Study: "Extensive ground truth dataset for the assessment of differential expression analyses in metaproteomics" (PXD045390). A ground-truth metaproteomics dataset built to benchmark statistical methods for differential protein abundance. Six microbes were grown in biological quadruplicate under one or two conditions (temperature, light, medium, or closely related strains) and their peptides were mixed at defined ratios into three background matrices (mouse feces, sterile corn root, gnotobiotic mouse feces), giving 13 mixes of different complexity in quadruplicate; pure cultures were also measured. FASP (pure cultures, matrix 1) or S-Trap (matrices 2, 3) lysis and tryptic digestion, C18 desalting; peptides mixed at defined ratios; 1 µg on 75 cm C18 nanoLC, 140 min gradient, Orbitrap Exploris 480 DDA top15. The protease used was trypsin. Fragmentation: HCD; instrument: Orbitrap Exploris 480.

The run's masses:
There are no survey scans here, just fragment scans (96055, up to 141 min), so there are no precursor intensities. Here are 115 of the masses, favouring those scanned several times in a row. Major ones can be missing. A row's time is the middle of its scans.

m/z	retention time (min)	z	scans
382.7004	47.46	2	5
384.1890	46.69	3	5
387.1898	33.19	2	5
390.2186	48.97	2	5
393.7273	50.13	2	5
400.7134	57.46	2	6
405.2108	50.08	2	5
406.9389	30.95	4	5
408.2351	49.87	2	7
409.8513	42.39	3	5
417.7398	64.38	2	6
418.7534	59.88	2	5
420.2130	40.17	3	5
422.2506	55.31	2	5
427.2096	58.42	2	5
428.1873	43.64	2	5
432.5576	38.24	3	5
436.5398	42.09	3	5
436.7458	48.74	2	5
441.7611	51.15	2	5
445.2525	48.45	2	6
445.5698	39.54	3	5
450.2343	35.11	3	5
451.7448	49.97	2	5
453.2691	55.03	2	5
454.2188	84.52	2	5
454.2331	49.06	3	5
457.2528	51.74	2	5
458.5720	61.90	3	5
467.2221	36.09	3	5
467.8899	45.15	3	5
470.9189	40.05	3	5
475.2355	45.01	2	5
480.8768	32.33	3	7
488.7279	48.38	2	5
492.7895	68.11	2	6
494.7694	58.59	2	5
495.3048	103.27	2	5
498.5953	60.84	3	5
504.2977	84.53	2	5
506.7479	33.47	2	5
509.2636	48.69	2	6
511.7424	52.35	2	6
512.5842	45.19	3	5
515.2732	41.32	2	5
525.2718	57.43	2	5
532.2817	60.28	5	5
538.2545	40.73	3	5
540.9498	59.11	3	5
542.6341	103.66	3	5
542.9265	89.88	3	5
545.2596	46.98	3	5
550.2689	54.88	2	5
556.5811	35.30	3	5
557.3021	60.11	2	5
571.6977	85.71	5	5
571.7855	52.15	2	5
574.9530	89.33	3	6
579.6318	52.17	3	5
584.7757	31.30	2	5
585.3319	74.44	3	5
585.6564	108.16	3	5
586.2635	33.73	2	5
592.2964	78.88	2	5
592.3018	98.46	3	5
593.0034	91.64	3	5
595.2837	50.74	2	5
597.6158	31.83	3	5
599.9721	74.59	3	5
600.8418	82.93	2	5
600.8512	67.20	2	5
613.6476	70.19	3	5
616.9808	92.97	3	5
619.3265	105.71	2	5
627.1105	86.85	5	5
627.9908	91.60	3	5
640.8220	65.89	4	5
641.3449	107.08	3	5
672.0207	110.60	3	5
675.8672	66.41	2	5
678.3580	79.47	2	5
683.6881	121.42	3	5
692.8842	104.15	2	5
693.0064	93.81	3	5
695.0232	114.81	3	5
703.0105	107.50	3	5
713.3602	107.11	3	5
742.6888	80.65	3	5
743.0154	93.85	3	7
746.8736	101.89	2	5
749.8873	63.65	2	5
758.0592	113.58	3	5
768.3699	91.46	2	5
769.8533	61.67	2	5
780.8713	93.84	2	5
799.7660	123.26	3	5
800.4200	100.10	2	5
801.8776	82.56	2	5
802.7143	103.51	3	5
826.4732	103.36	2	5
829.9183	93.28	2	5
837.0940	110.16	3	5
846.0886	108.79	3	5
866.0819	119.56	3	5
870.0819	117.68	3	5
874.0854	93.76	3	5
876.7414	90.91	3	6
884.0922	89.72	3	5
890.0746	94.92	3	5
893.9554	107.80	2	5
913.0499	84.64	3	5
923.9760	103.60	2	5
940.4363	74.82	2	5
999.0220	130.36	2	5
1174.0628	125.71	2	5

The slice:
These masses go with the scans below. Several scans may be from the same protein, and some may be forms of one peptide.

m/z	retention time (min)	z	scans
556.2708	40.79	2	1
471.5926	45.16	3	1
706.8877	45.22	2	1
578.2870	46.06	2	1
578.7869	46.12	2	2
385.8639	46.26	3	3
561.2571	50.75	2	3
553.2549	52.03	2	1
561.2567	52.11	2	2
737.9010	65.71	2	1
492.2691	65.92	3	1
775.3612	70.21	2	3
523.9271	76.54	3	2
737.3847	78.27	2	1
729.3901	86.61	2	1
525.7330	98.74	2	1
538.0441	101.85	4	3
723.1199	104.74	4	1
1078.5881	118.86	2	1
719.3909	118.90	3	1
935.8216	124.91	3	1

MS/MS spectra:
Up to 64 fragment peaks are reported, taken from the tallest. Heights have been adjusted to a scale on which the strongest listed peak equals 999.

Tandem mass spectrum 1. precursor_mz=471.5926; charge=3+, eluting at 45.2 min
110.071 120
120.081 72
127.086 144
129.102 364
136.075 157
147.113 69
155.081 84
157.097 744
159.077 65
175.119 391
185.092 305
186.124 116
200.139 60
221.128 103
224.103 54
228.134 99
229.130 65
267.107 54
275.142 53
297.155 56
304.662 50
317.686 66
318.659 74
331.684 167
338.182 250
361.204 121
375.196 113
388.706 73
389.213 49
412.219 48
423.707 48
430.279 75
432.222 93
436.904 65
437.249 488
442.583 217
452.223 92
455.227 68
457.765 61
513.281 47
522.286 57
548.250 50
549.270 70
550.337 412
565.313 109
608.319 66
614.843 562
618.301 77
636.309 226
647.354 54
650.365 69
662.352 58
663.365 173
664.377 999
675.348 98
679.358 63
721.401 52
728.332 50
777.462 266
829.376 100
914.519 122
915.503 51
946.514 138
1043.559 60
Peptide: SPGKEHLNIVYR, confident
Protein: Ribosome hibernation promoting factor (hpf, Q1MM87, Rhizobium johnstonii)
Marked peaks: y5 664.377, a2 157.097, y10++ 614.843, y3 437.249, y4 550.337, y1 175.119, b2 185.092, y6 777.462, y2 338.182, b6 636.309, y11+++ 442.583, y11++ 663.365, imm. Y 136.075, int. PG-CO 127.086, y7 914.519, imm. H 110.071, int. GK 186.124, b7++ 375.196, int. LN 228.134, b8++ 432.222, int. GKEH 452.223, int. PG 155.081, b6-H2O 618.301, b6++ 318.659, y7++ 457.765, int. LN-CO 200.139, y8 1043.559, y8++ 522.286, int. EH 267.107, b3-H2O 224.103, y5-NH3 647.354, b8-NH3++ 423.707, int. PGKE 412.219, y8-H2O++ 513.281

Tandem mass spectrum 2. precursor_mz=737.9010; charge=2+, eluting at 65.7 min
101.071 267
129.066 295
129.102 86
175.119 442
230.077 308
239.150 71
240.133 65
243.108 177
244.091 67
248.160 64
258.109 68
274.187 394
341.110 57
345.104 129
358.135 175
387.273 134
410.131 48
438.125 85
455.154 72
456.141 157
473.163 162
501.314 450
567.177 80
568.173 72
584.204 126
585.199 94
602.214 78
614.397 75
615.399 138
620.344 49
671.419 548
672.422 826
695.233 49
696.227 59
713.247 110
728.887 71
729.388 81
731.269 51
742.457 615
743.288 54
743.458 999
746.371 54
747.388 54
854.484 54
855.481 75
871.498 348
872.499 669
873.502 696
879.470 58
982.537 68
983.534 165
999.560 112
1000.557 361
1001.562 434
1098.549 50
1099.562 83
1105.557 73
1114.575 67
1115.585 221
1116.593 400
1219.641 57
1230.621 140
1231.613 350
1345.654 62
Peptide: QKIEDQIGMAITK, leaning or M[+15.9949]SVNRAGEARLVR, doubtful
The fragments do not clearly separate these candidates.
Protein: Ribosome hibernation promoting factor (hpf, Q1MM87, Rhizobium johnstonii), if the peptide is right
Marked peaks for the first candidate: a1 101.071, y1-H2O 129.102, parent-NH3++ 729.388, y10 1105.557, b2-H2O 239.150, parent-H2O++ 728.887, b10 1114.575, b2-NH3 240.133, y2 248.160, y6 620.344
Probable co-eluting peptide: GANDDQEAGINIVR, 2+, precursor 736.36. Ions: b2 129.066, y1 175.119, b3 243.108, y2 274.187, b4 358.135, y3 387.273, b5 473.163, y4 501.314, y5 614.397, y6 671.419, y7 742.457, y8 871.498, y9 999.560

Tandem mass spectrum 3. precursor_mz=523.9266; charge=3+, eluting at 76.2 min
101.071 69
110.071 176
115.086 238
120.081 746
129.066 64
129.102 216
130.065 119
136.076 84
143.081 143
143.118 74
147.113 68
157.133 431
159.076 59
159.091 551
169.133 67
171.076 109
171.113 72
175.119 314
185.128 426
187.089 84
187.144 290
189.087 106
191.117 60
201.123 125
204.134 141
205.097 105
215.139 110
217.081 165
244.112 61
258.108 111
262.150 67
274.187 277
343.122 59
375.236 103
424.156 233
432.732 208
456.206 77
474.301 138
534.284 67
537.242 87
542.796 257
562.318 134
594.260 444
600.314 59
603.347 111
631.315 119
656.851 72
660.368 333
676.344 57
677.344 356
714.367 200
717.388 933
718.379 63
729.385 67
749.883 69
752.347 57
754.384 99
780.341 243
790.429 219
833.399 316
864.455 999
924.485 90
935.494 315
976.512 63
Peptide: HDGNIGWIDSASIKG, confident
Protein: Ribosome hibernation promoting factor (hpf, Q1MM87, Rhizobium johnstonii)
Marked peaks: imm. W 159.091, b6 594.260, y7 677.344, b7 780.341, b4 424.156, y8 790.429, imm. H 110.071, y2 204.134, y6 562.318, b5 537.242, y9 976.512, a7 752.347

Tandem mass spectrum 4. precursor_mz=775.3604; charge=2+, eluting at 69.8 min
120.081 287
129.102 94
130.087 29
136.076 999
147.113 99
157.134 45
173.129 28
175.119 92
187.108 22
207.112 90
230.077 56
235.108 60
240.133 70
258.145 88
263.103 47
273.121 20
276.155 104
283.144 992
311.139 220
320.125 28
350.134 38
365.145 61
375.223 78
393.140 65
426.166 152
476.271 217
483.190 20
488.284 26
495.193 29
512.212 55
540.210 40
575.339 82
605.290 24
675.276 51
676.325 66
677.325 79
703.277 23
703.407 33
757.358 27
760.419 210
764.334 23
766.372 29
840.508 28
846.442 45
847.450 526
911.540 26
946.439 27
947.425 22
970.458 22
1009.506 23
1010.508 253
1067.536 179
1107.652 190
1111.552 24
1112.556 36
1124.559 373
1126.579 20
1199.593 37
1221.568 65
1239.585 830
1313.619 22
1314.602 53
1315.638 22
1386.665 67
Peptide: YFDGGYSGQVTVEK, confident
Protein: Ribosome hibernation promoting factor (hpf, Q1MM87, Rhizobium johnstonii)
Marked peaks: imm. Y 136.076, a2 283.144, y12 1239.585, y8 847.450, y11 1124.559, imm. F 120.081, y9 1010.508, b2 311.139, y4 476.271, y7 760.419, y10 1067.536, b3 426.166, y2 276.155, y1 147.113, y1-H2O 129.102, y2-H2O 258.145, y5 575.339, y3 375.223, y13 1386.665, int. DGGY 393.140, y12-H2O 1221.568, int. GGYS 365.145, int. FD-CO 235.108, int. DGG 230.077, a5 512.212, a6 675.276, int. FD 263.103, b5 540.210, y1-NH3 130.087, int. FDG 320.125, b6 703.277, int. SGQ 273.121, b4 483.190

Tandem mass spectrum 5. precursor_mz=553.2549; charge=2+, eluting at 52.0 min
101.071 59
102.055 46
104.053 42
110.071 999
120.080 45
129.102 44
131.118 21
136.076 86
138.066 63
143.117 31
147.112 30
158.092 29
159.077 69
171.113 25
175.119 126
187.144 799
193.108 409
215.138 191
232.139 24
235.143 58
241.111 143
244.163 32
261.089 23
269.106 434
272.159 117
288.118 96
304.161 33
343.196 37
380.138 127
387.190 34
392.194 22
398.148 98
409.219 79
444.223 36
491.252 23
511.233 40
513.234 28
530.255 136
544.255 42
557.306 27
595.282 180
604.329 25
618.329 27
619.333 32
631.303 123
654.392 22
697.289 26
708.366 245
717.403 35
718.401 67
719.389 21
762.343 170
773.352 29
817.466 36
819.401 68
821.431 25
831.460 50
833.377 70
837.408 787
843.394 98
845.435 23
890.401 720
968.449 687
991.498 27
Peptide: HMEIGESFR, fairly confident
Protein: Ribosome hibernation promoting factor (hpf, Q1MM87, Rhizobium johnstonii)
Marked peaks: imm. H 110.071, y7 837.408, y8 968.449, b2 269.106, y6 708.366, y5 595.282, a2 241.111, b3-H2O 380.138, y1 175.119, b3 398.148, y3 409.219, y7-H2O 819.401, imm. E 102.055, imm. F 120.080, parent-H2O++ 544.255, imm. M 104.053, b4 511.233, int. IG-CO 143.117, y1-NH3 158.092, b6 697.289, int. IG 171.113, int. ME 261.089, y3-NH3 392.194
Probable co-eluting peptide: TLGAMTPEER, 2+, precursor 552.77. Ions: b2 215.138, b3 272.159, y2 304.161, b4 343.196, y4 530.255, y5 631.303, y6 762.343, y7 833.377, y8 890.401

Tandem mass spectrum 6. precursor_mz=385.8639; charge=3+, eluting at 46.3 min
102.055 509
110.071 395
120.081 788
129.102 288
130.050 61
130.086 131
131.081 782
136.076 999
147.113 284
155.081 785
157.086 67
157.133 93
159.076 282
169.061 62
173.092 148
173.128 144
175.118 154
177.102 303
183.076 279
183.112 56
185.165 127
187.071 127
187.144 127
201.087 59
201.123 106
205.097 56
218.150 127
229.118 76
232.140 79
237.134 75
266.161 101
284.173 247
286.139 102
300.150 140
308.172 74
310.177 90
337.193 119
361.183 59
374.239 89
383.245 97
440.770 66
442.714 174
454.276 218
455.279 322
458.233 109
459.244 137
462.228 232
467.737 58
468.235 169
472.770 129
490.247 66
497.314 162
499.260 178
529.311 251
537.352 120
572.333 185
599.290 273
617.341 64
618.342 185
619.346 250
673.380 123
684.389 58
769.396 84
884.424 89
Peptide: SALDGLHTEGR, confident
Protein: 5-aminolevulinate synthase (hemA, Q1M8W6, Rhizobium johnstonii)
Marked peaks: a2 131.081, imm. E 102.055, imm. H 110.071, b2 159.076, y5 599.290, y4 462.228, y9++ 499.260, y8++ 442.714, y1 175.118, y5++ 300.150, int. LDG 286.139, y8 884.424, y7 769.396, y2 232.140, int. GLH 308.172, y9-H2O++ 490.247, y3 361.183

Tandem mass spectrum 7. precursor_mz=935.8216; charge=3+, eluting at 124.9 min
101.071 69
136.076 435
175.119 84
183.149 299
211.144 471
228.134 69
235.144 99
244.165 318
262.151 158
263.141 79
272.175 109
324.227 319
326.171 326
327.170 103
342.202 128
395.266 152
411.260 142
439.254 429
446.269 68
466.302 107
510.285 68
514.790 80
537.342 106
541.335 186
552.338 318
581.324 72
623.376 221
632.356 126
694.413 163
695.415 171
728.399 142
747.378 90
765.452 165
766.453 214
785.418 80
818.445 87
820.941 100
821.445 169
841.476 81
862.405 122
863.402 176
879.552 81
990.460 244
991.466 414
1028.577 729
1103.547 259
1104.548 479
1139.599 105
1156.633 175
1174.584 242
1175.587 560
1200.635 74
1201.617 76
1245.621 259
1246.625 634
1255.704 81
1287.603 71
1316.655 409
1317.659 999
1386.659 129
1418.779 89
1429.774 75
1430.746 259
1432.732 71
Peptide: WISDLLLDNC[+57.0215]GVYVQPINYPTVPK isolated at M+1, fairly confident
Protein: 5-aminolevulinate synthase (hemA, Q1M8W6, Rhizobium johnstonii)
Marked peaks: y9 1028.577, imm. Y 136.076, y2 244.165, y5 541.335, y10 1156.633, b6 728.399, b12 1386.659, int. DLL 342.202, a2 272.175, y10-NH3 1139.599, y12 1418.779, y7 818.445, b7 841.476, y11 1255.704, y9++ 514.790, y21-H2O++ 1200.635, b11 1287.603, imm. Q 101.071

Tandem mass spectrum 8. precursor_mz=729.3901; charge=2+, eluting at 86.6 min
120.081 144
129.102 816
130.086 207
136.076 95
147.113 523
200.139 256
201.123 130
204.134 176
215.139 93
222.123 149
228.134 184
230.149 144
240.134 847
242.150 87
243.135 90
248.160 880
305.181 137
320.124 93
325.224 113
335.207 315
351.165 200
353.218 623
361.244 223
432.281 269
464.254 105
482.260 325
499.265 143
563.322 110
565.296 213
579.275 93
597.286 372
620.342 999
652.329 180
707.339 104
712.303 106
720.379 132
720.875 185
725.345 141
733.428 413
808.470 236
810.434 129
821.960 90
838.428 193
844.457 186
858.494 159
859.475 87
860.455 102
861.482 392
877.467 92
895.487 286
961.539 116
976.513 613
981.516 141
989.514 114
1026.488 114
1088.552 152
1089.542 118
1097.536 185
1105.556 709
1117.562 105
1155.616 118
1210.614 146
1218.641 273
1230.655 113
Peptide: [-17.0265]-QKIEDQIGMAITK, confident
Protein: Ribosome hibernation promoting factor (hpf, Q1MM87, Rhizobium johnstonii)
Marked peaks: y6 620.342, y2 248.160, b2 240.134, y1-H2O 129.102, y10 1105.556, b3 353.218, y9 976.513, y1 147.113, y7 733.428, y8 861.482, b5 597.286, b4 482.260, b3-H2O 335.207, y11 1218.641, y4 432.281, y3 361.244, y1-NH3 130.086, b7 838.428, y8-NH3 844.457, parent-NH3++ 720.875, b10 1097.536, b2-H2O 222.123, b11 1210.614, y2-H2O 230.149, b6 725.345, parent-H2O++ 720.379, a7 810.434, b9 1026.488, a3 325.224, y5 563.322, b4-H2O 464.254, b6-H2O 707.339, int. IT 215.139, b5-H2O 579.275, int. IE 243.135, int. QI 242.150

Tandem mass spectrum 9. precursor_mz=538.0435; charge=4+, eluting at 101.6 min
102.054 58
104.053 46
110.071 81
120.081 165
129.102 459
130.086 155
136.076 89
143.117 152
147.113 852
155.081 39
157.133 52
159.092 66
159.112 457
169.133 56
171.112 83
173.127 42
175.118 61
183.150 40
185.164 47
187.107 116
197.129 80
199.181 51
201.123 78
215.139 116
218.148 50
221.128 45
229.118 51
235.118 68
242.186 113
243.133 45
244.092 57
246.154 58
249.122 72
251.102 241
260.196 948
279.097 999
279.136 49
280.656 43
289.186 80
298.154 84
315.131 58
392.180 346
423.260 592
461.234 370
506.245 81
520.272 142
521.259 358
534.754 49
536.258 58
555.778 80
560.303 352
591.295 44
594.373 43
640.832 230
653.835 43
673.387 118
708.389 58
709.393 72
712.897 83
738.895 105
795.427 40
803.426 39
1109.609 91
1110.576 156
Peptide: GIPHMPNPSHIVPVLVGDAAK, confident
Protein: 5-aminolevulinate synthase (hemA, Q1M8W6, Rhizobium johnstonii)
Marked peaks: y1 147.113, y1-H2O 129.102, y5 461.234, y6 560.303, b12++ 640.832, y1-NH3 130.086, a2 143.117, y7 673.387, b14++ 738.895, b2 171.112, imm. H 110.071, y3 289.186, y2-NH3 201.123, int. GDAA 315.131, b5 536.258, int. GDA 244.092, y2 218.148, b10++ 534.754, imm. M 104.053, b11++ 591.295, y6++ 280.656, b15++ 795.427

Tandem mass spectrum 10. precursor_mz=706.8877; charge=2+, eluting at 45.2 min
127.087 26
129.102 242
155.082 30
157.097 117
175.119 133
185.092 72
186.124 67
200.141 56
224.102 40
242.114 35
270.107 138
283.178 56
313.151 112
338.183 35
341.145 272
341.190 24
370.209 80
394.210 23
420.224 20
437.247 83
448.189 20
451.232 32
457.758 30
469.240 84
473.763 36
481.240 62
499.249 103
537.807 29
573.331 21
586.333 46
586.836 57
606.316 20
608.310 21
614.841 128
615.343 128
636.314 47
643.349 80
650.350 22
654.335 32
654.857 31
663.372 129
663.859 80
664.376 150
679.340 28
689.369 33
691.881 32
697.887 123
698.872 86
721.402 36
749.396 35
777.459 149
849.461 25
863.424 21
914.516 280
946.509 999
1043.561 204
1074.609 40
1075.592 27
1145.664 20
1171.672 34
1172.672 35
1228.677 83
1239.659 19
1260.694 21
Same neutral mass as scan 1, in a different charge state and at about the same time. Shared peaks include scan 1's y3, y5, y6, y7, y7++, y8, y10++ and y11++.
Peptide: SPGKEHLNIVYR, confident
Protein: Ribosome hibernation promoting factor (hpf, Q1MM87, Rhizobium johnstonii)
Marked peaks: y7 914.516, y8 1043.561, y5 664.376, y6 777.459, y1 175.119, y11++ 663.372, y10++ isotope 615.343, y10++ 614.841, parent-H2O++ 697.887, a2 157.097, b5 499.249, y3 437.247, y10 1228.677, b4 370.209, b2 185.092, int. GK 186.124, b5-H2O 481.240, y9++ isotope 586.836, int. PGK 283.178, b6 636.314, y9++ 586.333, b3-H2O 224.102, b7 749.396, y9 isotope 1172.672, b3 242.114, y2 338.183, y9 1171.672, y11-NH3++ 654.857, y7++ 457.758, b10 1075.592, b8 863.424, y3-NH3 420.224
Probable co-eluting peptide: GPDAKPQAGYAIAR, 2+, precursor 707.87. Ions: b2 155.082, b3 270.107, b4 341.145, b5 469.240, y7 721.402, y8 849.461, y9 946.509, y10 1074.609

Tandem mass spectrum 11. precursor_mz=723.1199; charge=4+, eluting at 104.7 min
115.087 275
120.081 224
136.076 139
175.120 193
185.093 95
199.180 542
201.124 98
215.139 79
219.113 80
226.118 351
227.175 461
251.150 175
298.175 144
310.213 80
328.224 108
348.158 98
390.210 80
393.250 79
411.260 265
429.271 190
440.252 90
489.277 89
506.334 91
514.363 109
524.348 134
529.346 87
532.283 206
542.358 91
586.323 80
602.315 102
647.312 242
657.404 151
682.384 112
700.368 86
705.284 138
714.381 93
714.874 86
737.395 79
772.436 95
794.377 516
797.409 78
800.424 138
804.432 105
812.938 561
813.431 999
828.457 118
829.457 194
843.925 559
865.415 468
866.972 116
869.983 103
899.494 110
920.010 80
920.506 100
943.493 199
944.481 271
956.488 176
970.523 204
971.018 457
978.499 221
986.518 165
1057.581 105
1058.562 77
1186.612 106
Peptide: LHLDSGVVLHAAGEATDPQLAFDAASQR, fairly confident
Protein: Ribosome hibernation promoting factor (hpf, Q1MM87, Rhizobium johnstonii)
Marked peaks: b17++ 843.925, y7 794.377, y8 865.415, y6 647.312, imm. F 120.081, y9 978.499, y5 532.283, y1 175.120, b19++ 956.488, b2 251.150, y11++ 602.315, b14++ 700.368, y3 390.210

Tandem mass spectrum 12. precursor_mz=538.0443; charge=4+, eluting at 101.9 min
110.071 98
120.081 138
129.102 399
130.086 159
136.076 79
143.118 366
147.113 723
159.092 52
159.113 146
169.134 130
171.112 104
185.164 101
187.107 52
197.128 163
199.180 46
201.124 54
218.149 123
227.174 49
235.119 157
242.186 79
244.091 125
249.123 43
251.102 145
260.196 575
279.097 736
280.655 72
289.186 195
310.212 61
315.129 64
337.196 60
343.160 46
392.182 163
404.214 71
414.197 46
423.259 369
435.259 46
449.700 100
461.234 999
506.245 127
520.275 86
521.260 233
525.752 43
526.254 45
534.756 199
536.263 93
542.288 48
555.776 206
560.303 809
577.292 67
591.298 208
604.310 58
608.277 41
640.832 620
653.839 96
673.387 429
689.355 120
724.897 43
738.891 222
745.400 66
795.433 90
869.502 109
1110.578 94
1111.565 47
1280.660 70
Same precursor as scan 9 and at about the same time. Shared peaks include scan 9's b15++, y1, y2, y3, y5, y6, y6++ and y7.
Peptide: GIPHMPNPSHIVPVLVGDAAK, confident
Protein: 5-aminolevulinate synthase (hemA, Q1M8W6, Rhizobium johnstonii)
Marked peaks: y5 461.234, y6 560.303, y1 147.113, b12++ 640.832, y7 673.387, y1-H2O 129.102, a2 143.118, b14++ 738.891, b11++ 591.298, b10++ 534.756, y3 289.186, int. VP 197.128, y1-NH3 130.086, int. PH 235.119, int. VP-CO 169.134, int. GDA 244.091, y2 218.149, b13++ 689.355, y9 869.502, b2 171.112, imm. H 110.071, b5 536.263, b15++ 795.433, y6++ 280.655, y4 404.214, b12 1280.660, int. GDAA 315.129, int. IVP 310.212, y7++ 337.196, y2-NH3 201.124, y6-H2O 542.288, b8-NH3++ 414.197, int. VGDA 343.160, y9++ 435.259, b10-H2O++ isotope 526.254, b10-H2O++ 525.752

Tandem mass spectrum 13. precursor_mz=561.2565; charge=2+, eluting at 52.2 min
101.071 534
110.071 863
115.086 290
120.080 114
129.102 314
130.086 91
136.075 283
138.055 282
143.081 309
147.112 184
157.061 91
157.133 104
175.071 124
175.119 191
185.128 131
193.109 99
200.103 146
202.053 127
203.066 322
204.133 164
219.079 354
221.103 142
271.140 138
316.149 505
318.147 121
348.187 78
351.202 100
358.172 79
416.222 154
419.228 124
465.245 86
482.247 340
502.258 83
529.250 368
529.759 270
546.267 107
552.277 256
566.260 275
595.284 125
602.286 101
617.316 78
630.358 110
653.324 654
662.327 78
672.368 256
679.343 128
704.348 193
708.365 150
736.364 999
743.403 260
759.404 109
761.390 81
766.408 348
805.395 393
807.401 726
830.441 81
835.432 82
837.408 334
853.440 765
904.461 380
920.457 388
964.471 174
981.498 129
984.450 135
Against scan 5, the neutral mass is about 16.00 Da heavier. The peaks in common include that scan's y1, y5, y6 and y7. Shifted by that mass: scan 5's y8 to 984.450.
Peptide: HM[+15.9949]EIGESFR, fairly confident
Protein: Ribosome hibernation promoting factor (hpf, Q1MM87, Rhizobium johnstonii)
Marked peaks: imm. H 110.071, y7 837.408, y1 175.119, y6 708.365, b2-CH4SO 221.103, y8 984.450, y5 595.284, imm. F 120.080
Probable co-eluting peptide: SDLAGIM[+15.9949]ASNK, 2+, precursor 561.78. Ions: y1 147.112, b2 203.066, b3 316.149, y3 348.187, y4 419.228, y5 566.260, y6 679.343, y7 736.364, y8 807.401

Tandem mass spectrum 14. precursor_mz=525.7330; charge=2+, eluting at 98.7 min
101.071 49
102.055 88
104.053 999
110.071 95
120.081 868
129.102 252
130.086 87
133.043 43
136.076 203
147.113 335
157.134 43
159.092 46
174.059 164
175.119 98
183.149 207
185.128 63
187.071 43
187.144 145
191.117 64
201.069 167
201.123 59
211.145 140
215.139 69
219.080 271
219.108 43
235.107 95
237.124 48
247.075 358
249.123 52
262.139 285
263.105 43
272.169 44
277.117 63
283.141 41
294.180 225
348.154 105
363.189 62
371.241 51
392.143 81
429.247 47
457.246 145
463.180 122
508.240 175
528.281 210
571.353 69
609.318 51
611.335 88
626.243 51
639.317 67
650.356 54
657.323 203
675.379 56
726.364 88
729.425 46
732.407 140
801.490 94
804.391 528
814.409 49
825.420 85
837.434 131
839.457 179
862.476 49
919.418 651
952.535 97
Peptide: MDFEAYFK, confident
Protein: 5-aminolevulinate synthase (hemA, Q1M8W6, Rhizobium johnstonii)
Marked peaks: imm. M 104.053, imm. F 120.081, y7 919.418, y6 804.391, b2 247.075, y1 147.113, a2 219.080, y1-H2O 129.102, y2 294.180, y4 528.281, y5 657.323, imm. Y 136.076, y3 457.246, int. DFEA 463.180, int. FEA 348.154, int. AY 235.107, imm. E 102.055, y1-NH3 130.086, int. DFE 392.143, y5-H2O 639.317, int. FE 277.117, int. FE-CO 249.123

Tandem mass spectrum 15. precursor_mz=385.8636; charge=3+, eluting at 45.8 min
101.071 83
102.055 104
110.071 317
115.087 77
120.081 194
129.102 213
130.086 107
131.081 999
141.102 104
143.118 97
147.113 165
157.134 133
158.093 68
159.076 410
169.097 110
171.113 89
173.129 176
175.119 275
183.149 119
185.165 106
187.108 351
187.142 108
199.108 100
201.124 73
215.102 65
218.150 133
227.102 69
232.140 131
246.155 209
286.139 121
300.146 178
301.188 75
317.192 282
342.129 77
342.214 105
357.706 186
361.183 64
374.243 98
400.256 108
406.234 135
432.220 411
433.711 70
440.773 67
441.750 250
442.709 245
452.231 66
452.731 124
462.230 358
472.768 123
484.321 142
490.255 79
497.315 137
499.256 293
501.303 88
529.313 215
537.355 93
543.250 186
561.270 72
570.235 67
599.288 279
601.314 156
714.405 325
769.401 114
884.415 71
Same precursor as scan 6 and at about the same time. Shared peaks include scan 6's y2, y3, y4, y5, y5++, y7, y8 and y9++.
Peptide: SALDGLHTEGR, confident
Protein: 5-aminolevulinate synthase (hemA, Q1M8W6, Rhizobium johnstonii)
Marked peaks: a2 131.081, b2 159.076, y4 462.230, imm. H 110.071, y9++ 499.256, y5 599.288, y1 175.119, y5++ 300.146, y2 232.140, int. LDG 286.139, y7 769.401, imm. E 102.055, y9-H2O++ 490.255, y8 884.415, y8-H2O++ 433.711, y1-NH3 158.093, y3 361.183
Probable co-eluting peptide: KGGVVNVTVGPK, 3+, precursor 385.57. Ions: y1 147.113, y3 301.188, b4 342.214, y4 400.256, y5 501.303

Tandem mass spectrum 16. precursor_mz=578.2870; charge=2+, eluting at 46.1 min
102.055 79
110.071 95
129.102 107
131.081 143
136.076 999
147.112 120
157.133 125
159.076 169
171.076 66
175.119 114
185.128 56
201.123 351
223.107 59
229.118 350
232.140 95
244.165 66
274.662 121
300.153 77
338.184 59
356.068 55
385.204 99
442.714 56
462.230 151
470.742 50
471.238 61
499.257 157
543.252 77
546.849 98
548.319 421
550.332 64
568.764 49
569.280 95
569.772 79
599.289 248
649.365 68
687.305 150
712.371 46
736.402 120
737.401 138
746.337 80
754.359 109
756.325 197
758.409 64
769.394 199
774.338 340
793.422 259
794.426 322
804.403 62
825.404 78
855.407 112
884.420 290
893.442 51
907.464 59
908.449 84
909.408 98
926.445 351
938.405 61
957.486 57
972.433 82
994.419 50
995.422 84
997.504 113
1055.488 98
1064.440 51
The same neutral mass as scan 15, in a different charge state and at about the same time. The peaks in common include that scan's b2, y1, y2, y4, y5, y7, y8 and y9++.
Peptide: SALDGLHTEGR, fairly confident
Protein: 5-aminolevulinate synthase (hemA, Q1M8W6, Rhizobium johnstonii)
Marked peaks: y8 884.420, y5 599.289, y7 769.394, b2 159.076, y9++ 499.257, y4 462.230, a2 131.081, y1 175.119, y9 997.504, y7++ 385.204, imm. H 110.071, y2 232.140, parent-H2O++ 569.280, imm. E 102.055, parent-NH3++ 569.772, int. ALD 300.153, a3 244.165, y8++ 442.714, y6 712.371

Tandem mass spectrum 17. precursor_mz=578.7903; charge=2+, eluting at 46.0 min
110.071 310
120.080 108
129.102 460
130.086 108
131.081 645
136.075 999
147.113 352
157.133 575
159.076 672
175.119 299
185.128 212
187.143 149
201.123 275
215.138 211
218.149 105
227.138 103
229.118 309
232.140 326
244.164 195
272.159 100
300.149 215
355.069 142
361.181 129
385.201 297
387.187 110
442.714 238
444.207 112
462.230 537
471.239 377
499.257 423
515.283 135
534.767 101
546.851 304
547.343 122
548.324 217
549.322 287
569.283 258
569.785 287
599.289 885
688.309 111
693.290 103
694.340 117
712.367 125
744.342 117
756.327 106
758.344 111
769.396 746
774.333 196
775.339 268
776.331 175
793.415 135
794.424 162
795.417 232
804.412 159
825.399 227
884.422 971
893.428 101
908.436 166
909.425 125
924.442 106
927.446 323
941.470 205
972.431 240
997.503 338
Peptide: SALDGLHTEGR isolated at M+1, confident
Protein: 5-aminolevulinate synthase (hemA, Q1M8W6, Rhizobium johnstonii)
Marked peaks: y8 884.422, y5 599.289, y7 769.396, b2 159.076, a2 131.081, int. AL-CO 157.133, y4 462.230, y9++ 499.257, y9 997.503, y2 232.140, imm. H 110.071, int. LD 229.118, y1 175.119, y7++ 385.201, parent-H2O++ isotope 569.785, int. LD-CO 201.123, parent-H2O++ 569.283, y8++ 442.714, y5++ 300.149, int. AL 185.128, a3 244.164, y3 361.181, y6 712.367, b5 444.207, b4 387.187, b9 924.442, b3 272.159

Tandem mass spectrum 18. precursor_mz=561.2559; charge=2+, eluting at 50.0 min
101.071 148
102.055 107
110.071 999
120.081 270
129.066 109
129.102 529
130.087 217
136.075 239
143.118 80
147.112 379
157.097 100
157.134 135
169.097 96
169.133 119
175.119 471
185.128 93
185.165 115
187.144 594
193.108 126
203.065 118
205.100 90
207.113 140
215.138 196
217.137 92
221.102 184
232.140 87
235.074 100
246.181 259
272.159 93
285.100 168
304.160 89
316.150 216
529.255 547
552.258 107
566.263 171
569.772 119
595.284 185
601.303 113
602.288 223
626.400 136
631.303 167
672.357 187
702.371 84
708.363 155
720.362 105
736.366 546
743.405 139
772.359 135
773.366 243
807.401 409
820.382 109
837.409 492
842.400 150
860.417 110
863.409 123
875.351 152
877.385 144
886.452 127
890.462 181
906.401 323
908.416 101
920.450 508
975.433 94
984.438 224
The same precursor as scan 13, but 2 min earlier. The peaks in common include that scan's y1, y5, y6, y7 and y8.
Peptide: HM[+15.9949]EIGESFR, confident
Protein: Ribosome hibernation promoting factor (hpf, Q1MM87, Rhizobium johnstonii)
Marked peaks: imm. H 110.071, parent-CH4SO++ 529.255, y8-CH4SO 920.450, y7 837.409, y1 175.119, imm. F 120.081, y8 984.438, y5 595.284, b2-CH4SO 221.102, b2 285.100, y6 708.363, y7-NH3 820.382, parent-H2O++ 552.258, imm. E 102.055

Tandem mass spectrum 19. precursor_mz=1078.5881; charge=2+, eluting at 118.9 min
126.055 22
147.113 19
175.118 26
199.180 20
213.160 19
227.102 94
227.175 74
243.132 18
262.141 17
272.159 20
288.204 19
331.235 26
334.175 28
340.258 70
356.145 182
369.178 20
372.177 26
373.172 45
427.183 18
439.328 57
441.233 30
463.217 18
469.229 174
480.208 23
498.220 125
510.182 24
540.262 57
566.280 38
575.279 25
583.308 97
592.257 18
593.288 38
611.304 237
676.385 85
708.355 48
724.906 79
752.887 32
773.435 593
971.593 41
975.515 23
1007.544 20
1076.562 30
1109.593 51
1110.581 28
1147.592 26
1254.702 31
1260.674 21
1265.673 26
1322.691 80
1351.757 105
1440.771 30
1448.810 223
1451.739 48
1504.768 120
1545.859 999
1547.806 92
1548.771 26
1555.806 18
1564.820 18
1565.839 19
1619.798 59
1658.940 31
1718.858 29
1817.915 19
Peptide: AAPEELPPPPADVQLLTEIR, confident
Protein: Large-conductance mechanosensitive channel (mscL, Q1MLQ8, Rhizobium johnstonii)
Marked peaks: y14 1545.859, y14++ 773.435, b6 611.304, y13 1448.810, int. PEE 356.145, int. PEEL 469.229, b5 498.220, y12 1351.757, a6 583.308, int. PE 227.102, y12++ 676.385, y13++ 724.906, b7 708.355, y8 971.593, int. PEELP 566.280, b6-H2O 593.288, y11 1254.702, y15 1658.940, y1 175.118, int. EEL 372.177, int. PPPPAD 575.279, b5-H2O 480.208, y18++ 1007.544, b4 369.178, y2 288.204, int. APEE 427.183, int. EL 243.132
Probable co-eluting peptide: LIIVVDPM[+15.9949]LATGNSSIAAIDK, 2+, precursor 1079.09. Ions: y1 147.113, b2 227.175, y2 262.141, b3 340.258, b4 439.328, y10 975.515, y11 1076.562, y12 1147.592, y13 1260.674, b14 1440.771, y15 1504.768, y16 1619.798, y17 1718.858

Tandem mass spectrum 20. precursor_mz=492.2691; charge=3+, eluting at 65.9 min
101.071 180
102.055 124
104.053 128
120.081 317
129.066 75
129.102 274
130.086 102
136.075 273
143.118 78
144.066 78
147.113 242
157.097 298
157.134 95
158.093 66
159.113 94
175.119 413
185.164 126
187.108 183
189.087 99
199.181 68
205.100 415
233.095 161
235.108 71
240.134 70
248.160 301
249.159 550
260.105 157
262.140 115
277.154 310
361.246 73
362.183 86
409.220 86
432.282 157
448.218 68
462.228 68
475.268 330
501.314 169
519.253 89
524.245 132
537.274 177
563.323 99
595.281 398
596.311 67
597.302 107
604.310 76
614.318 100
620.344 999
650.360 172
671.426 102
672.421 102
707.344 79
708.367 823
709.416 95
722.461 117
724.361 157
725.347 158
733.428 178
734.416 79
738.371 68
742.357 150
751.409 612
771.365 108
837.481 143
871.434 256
Compared with scan 8, the neutral mass is about 17.02 Da heavier. Shared peaks include scan 8's y1, y2, y3, y4, y5, y6 and y7. Shifted by that mass: scan 8's b5 to 614.318.
Peptide: QKIEDQIGMAITK, confident
Protein: Ribosome hibernation promoting factor (hpf, Q1MM87, Rhizobium johnstonii)
Marked peaks: y6 620.344, b2-H2O++ 120.081, y2 248.160, y1-H2O 129.102, y1 147.113, a1 101.071, y7 733.428, b6-NH3 725.347, int. GMA 260.105, y4 432.282, b6-H2O 724.361, imm. M 104.053, imm. E 102.055, y1-NH3 130.086, b5 614.318, y5 563.323, y3 361.246, b2-NH3 240.134

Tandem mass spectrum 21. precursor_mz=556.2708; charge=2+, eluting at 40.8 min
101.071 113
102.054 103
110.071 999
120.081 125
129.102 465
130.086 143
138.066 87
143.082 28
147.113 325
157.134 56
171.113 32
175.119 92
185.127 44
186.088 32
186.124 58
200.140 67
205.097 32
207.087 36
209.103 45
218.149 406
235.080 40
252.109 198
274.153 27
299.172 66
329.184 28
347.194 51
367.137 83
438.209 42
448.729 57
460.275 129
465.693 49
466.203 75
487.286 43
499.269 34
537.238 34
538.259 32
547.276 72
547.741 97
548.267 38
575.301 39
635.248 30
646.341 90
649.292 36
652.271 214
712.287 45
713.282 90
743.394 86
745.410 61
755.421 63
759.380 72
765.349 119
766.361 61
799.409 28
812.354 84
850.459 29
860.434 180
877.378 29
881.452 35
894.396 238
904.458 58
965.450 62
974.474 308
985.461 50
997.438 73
Peptide: HNDVADLEAK, confident
Protein: 5-aminolevulinate synthase (hemA, Q1M8W6, Rhizobium johnstonii)
Marked peaks: imm. H 110.071, y1-H2O 129.102, y2 218.149, y1 147.113, y9 974.474, b8 894.396, b6 652.271, b2 252.109, y8 860.434, y1-NH3 130.086, y4 460.275, b7 765.349, imm. E 102.054, y6 646.341, b3 367.137, b4 466.203, parent-H2O++ 547.276, y2-H2O 200.140, y7 745.410, y3 347.194, a4 438.209, b2-NH3 235.080, y5 575.301, b5 537.238, int. VA 171.113, b6-NH3 635.248, b8-NH3 877.378, y3-H2O 329.184

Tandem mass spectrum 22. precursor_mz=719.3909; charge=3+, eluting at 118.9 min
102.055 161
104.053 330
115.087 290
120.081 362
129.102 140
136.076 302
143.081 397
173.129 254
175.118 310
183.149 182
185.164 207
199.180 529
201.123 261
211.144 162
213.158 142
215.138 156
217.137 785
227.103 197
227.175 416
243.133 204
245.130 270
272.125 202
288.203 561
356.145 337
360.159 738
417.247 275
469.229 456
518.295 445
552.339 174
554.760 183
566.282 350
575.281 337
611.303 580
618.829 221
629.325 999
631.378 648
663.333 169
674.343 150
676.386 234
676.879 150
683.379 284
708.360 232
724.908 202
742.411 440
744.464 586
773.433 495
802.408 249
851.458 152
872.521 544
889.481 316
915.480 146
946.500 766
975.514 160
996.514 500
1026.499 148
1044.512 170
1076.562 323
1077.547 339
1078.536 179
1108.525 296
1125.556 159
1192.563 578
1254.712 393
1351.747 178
The same neutral mass as scan 19, in a different charge state and at about the same time. The peaks in common include that scan's b7, y1, y2, y11, y12, y12++, y13++ and y14++.
Peptide: AAPEELPPPPADVQLLTEIR, confident
Protein: Large-conductance mechanosensitive channel (mscL, Q1MLQ8, Rhizobium johnstonii)
Marked peaks: y5 631.378, y6 744.464, b6 611.303, y2 288.203, y7 872.521, y14++ 773.433, int. PEEL 469.229, y4 518.295, b2 143.081, y11 1254.712, int. PEELP 566.282, int. PPPPAD 575.281, int. PEE 356.145, y1 175.118, a2 115.087, y3 417.247, y12++ 676.386, b7 708.360, y13++ 724.908, y12 1351.747, int. PEELPP 663.333, imm. E 102.055

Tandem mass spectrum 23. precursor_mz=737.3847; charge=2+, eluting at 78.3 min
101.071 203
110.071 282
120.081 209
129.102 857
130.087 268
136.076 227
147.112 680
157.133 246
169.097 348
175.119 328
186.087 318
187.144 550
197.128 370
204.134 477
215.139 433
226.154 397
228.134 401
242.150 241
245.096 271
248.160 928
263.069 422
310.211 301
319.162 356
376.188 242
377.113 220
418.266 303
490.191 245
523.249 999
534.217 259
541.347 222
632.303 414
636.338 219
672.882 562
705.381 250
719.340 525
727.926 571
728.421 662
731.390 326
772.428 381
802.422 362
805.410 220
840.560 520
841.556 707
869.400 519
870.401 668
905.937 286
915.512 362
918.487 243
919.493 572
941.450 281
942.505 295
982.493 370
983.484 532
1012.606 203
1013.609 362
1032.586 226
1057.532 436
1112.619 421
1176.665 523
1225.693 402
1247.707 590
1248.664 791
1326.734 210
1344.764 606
Relative to scan 8, the neutral mass is about 15.99 Da heavier. The peaks in common include that scan's y1 and y2. Shifted by that mass: scan 8's y6 to 636.338.
Peptide: [-17.0265]-QKIEDQIGM[+15.9949]AITK, leaning or FIRYYWNARGK, doubtful
The fragments do not clearly separate these candidates.
Protein: Ribosome hibernation promoting factor (hpf, Q1MM87, Rhizobium johnstonii), if the peptide is right
Marked peaks for the first candidate: y2 248.160, y1-H2O 129.102, y1 147.112, y1-NH3 130.087, parent-CH4SO++ 705.381, y6 636.338, imm. Q 101.071
Probable co-eluting peptide: KPAYGDPVLLGITK, 2+, precursor 736.43. Ions: b2 226.154, y4 418.266, b6 632.303, y8 840.560, y10 1012.606

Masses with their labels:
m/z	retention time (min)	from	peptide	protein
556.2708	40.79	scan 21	HNDVADLEAK	hemA
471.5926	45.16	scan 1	SPGKEHLNIVYR	hpf
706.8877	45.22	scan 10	SPGKEHLNIVYR	hpf
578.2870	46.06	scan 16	SALDGLHTEGR	hemA
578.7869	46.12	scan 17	SALDGLHTEGR isolated at M+1	hemA
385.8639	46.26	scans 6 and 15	SALDGLHTEGR	hemA
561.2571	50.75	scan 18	HM[+15.9949]EIGESFR	hpf
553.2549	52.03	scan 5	HMEIGESFR	hpf
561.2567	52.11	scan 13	HM[+15.9949]EIGESFR	hpf
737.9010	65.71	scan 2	QKIEDQIGMAITK (uncertain)	hpf, if the peptide is right
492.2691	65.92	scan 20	QKIEDQIGMAITK	hpf
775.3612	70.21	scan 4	YFDGGYSGQVTVEK	hpf
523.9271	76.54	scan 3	HDGNIGWIDSASIKG	hpf
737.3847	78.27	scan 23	[-17.0265]-QKIEDQIGM[+15.9949]AITK (uncertain)	hpf, if the peptide is right
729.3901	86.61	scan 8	[-17.0265]-QKIEDQIGMAITK	hpf
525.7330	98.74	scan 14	MDFEAYFK	hemA
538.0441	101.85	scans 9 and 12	GIPHMPNPSHIVPVLVGDAAK	hemA
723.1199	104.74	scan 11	LHLDSGVVLHAAGEATDPQLAFDAASQR	hpf
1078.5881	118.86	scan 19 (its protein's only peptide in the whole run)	AAPEELPPPPADVQLLTEIR	mscL (rests on one peptide)
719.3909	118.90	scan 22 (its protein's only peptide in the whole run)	AAPEELPPPPADVQLLTEIR	mscL (rests on one peptide)
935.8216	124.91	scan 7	WISDLLLDNC[+57.0215]GVYVQPINYPTVPK isolated at M+1	hemA

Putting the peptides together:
- Scans 1, 3, 4, 5, 8, 10, 11, 13, 18 and 20: 6 peptides of Ribosome hibernation promoting factor (hpf, Q1MM87, Rhizobium johnstonii). These scans cover residues 9-44, 55-82, 164-175 and 177-191 of its 191 residues. Scans 2 and 23 may belong here too.
- Scans 6, 7, 9, 12, 14, 15, 16, 17 and 21: 5 peptides of 5-aminolevulinate synthase (hemA, Q1M8W6, Rhizobium johnstonii). These scans cover residues 1-19, 160-169, 319-339 and 342-365 of its 404 residues.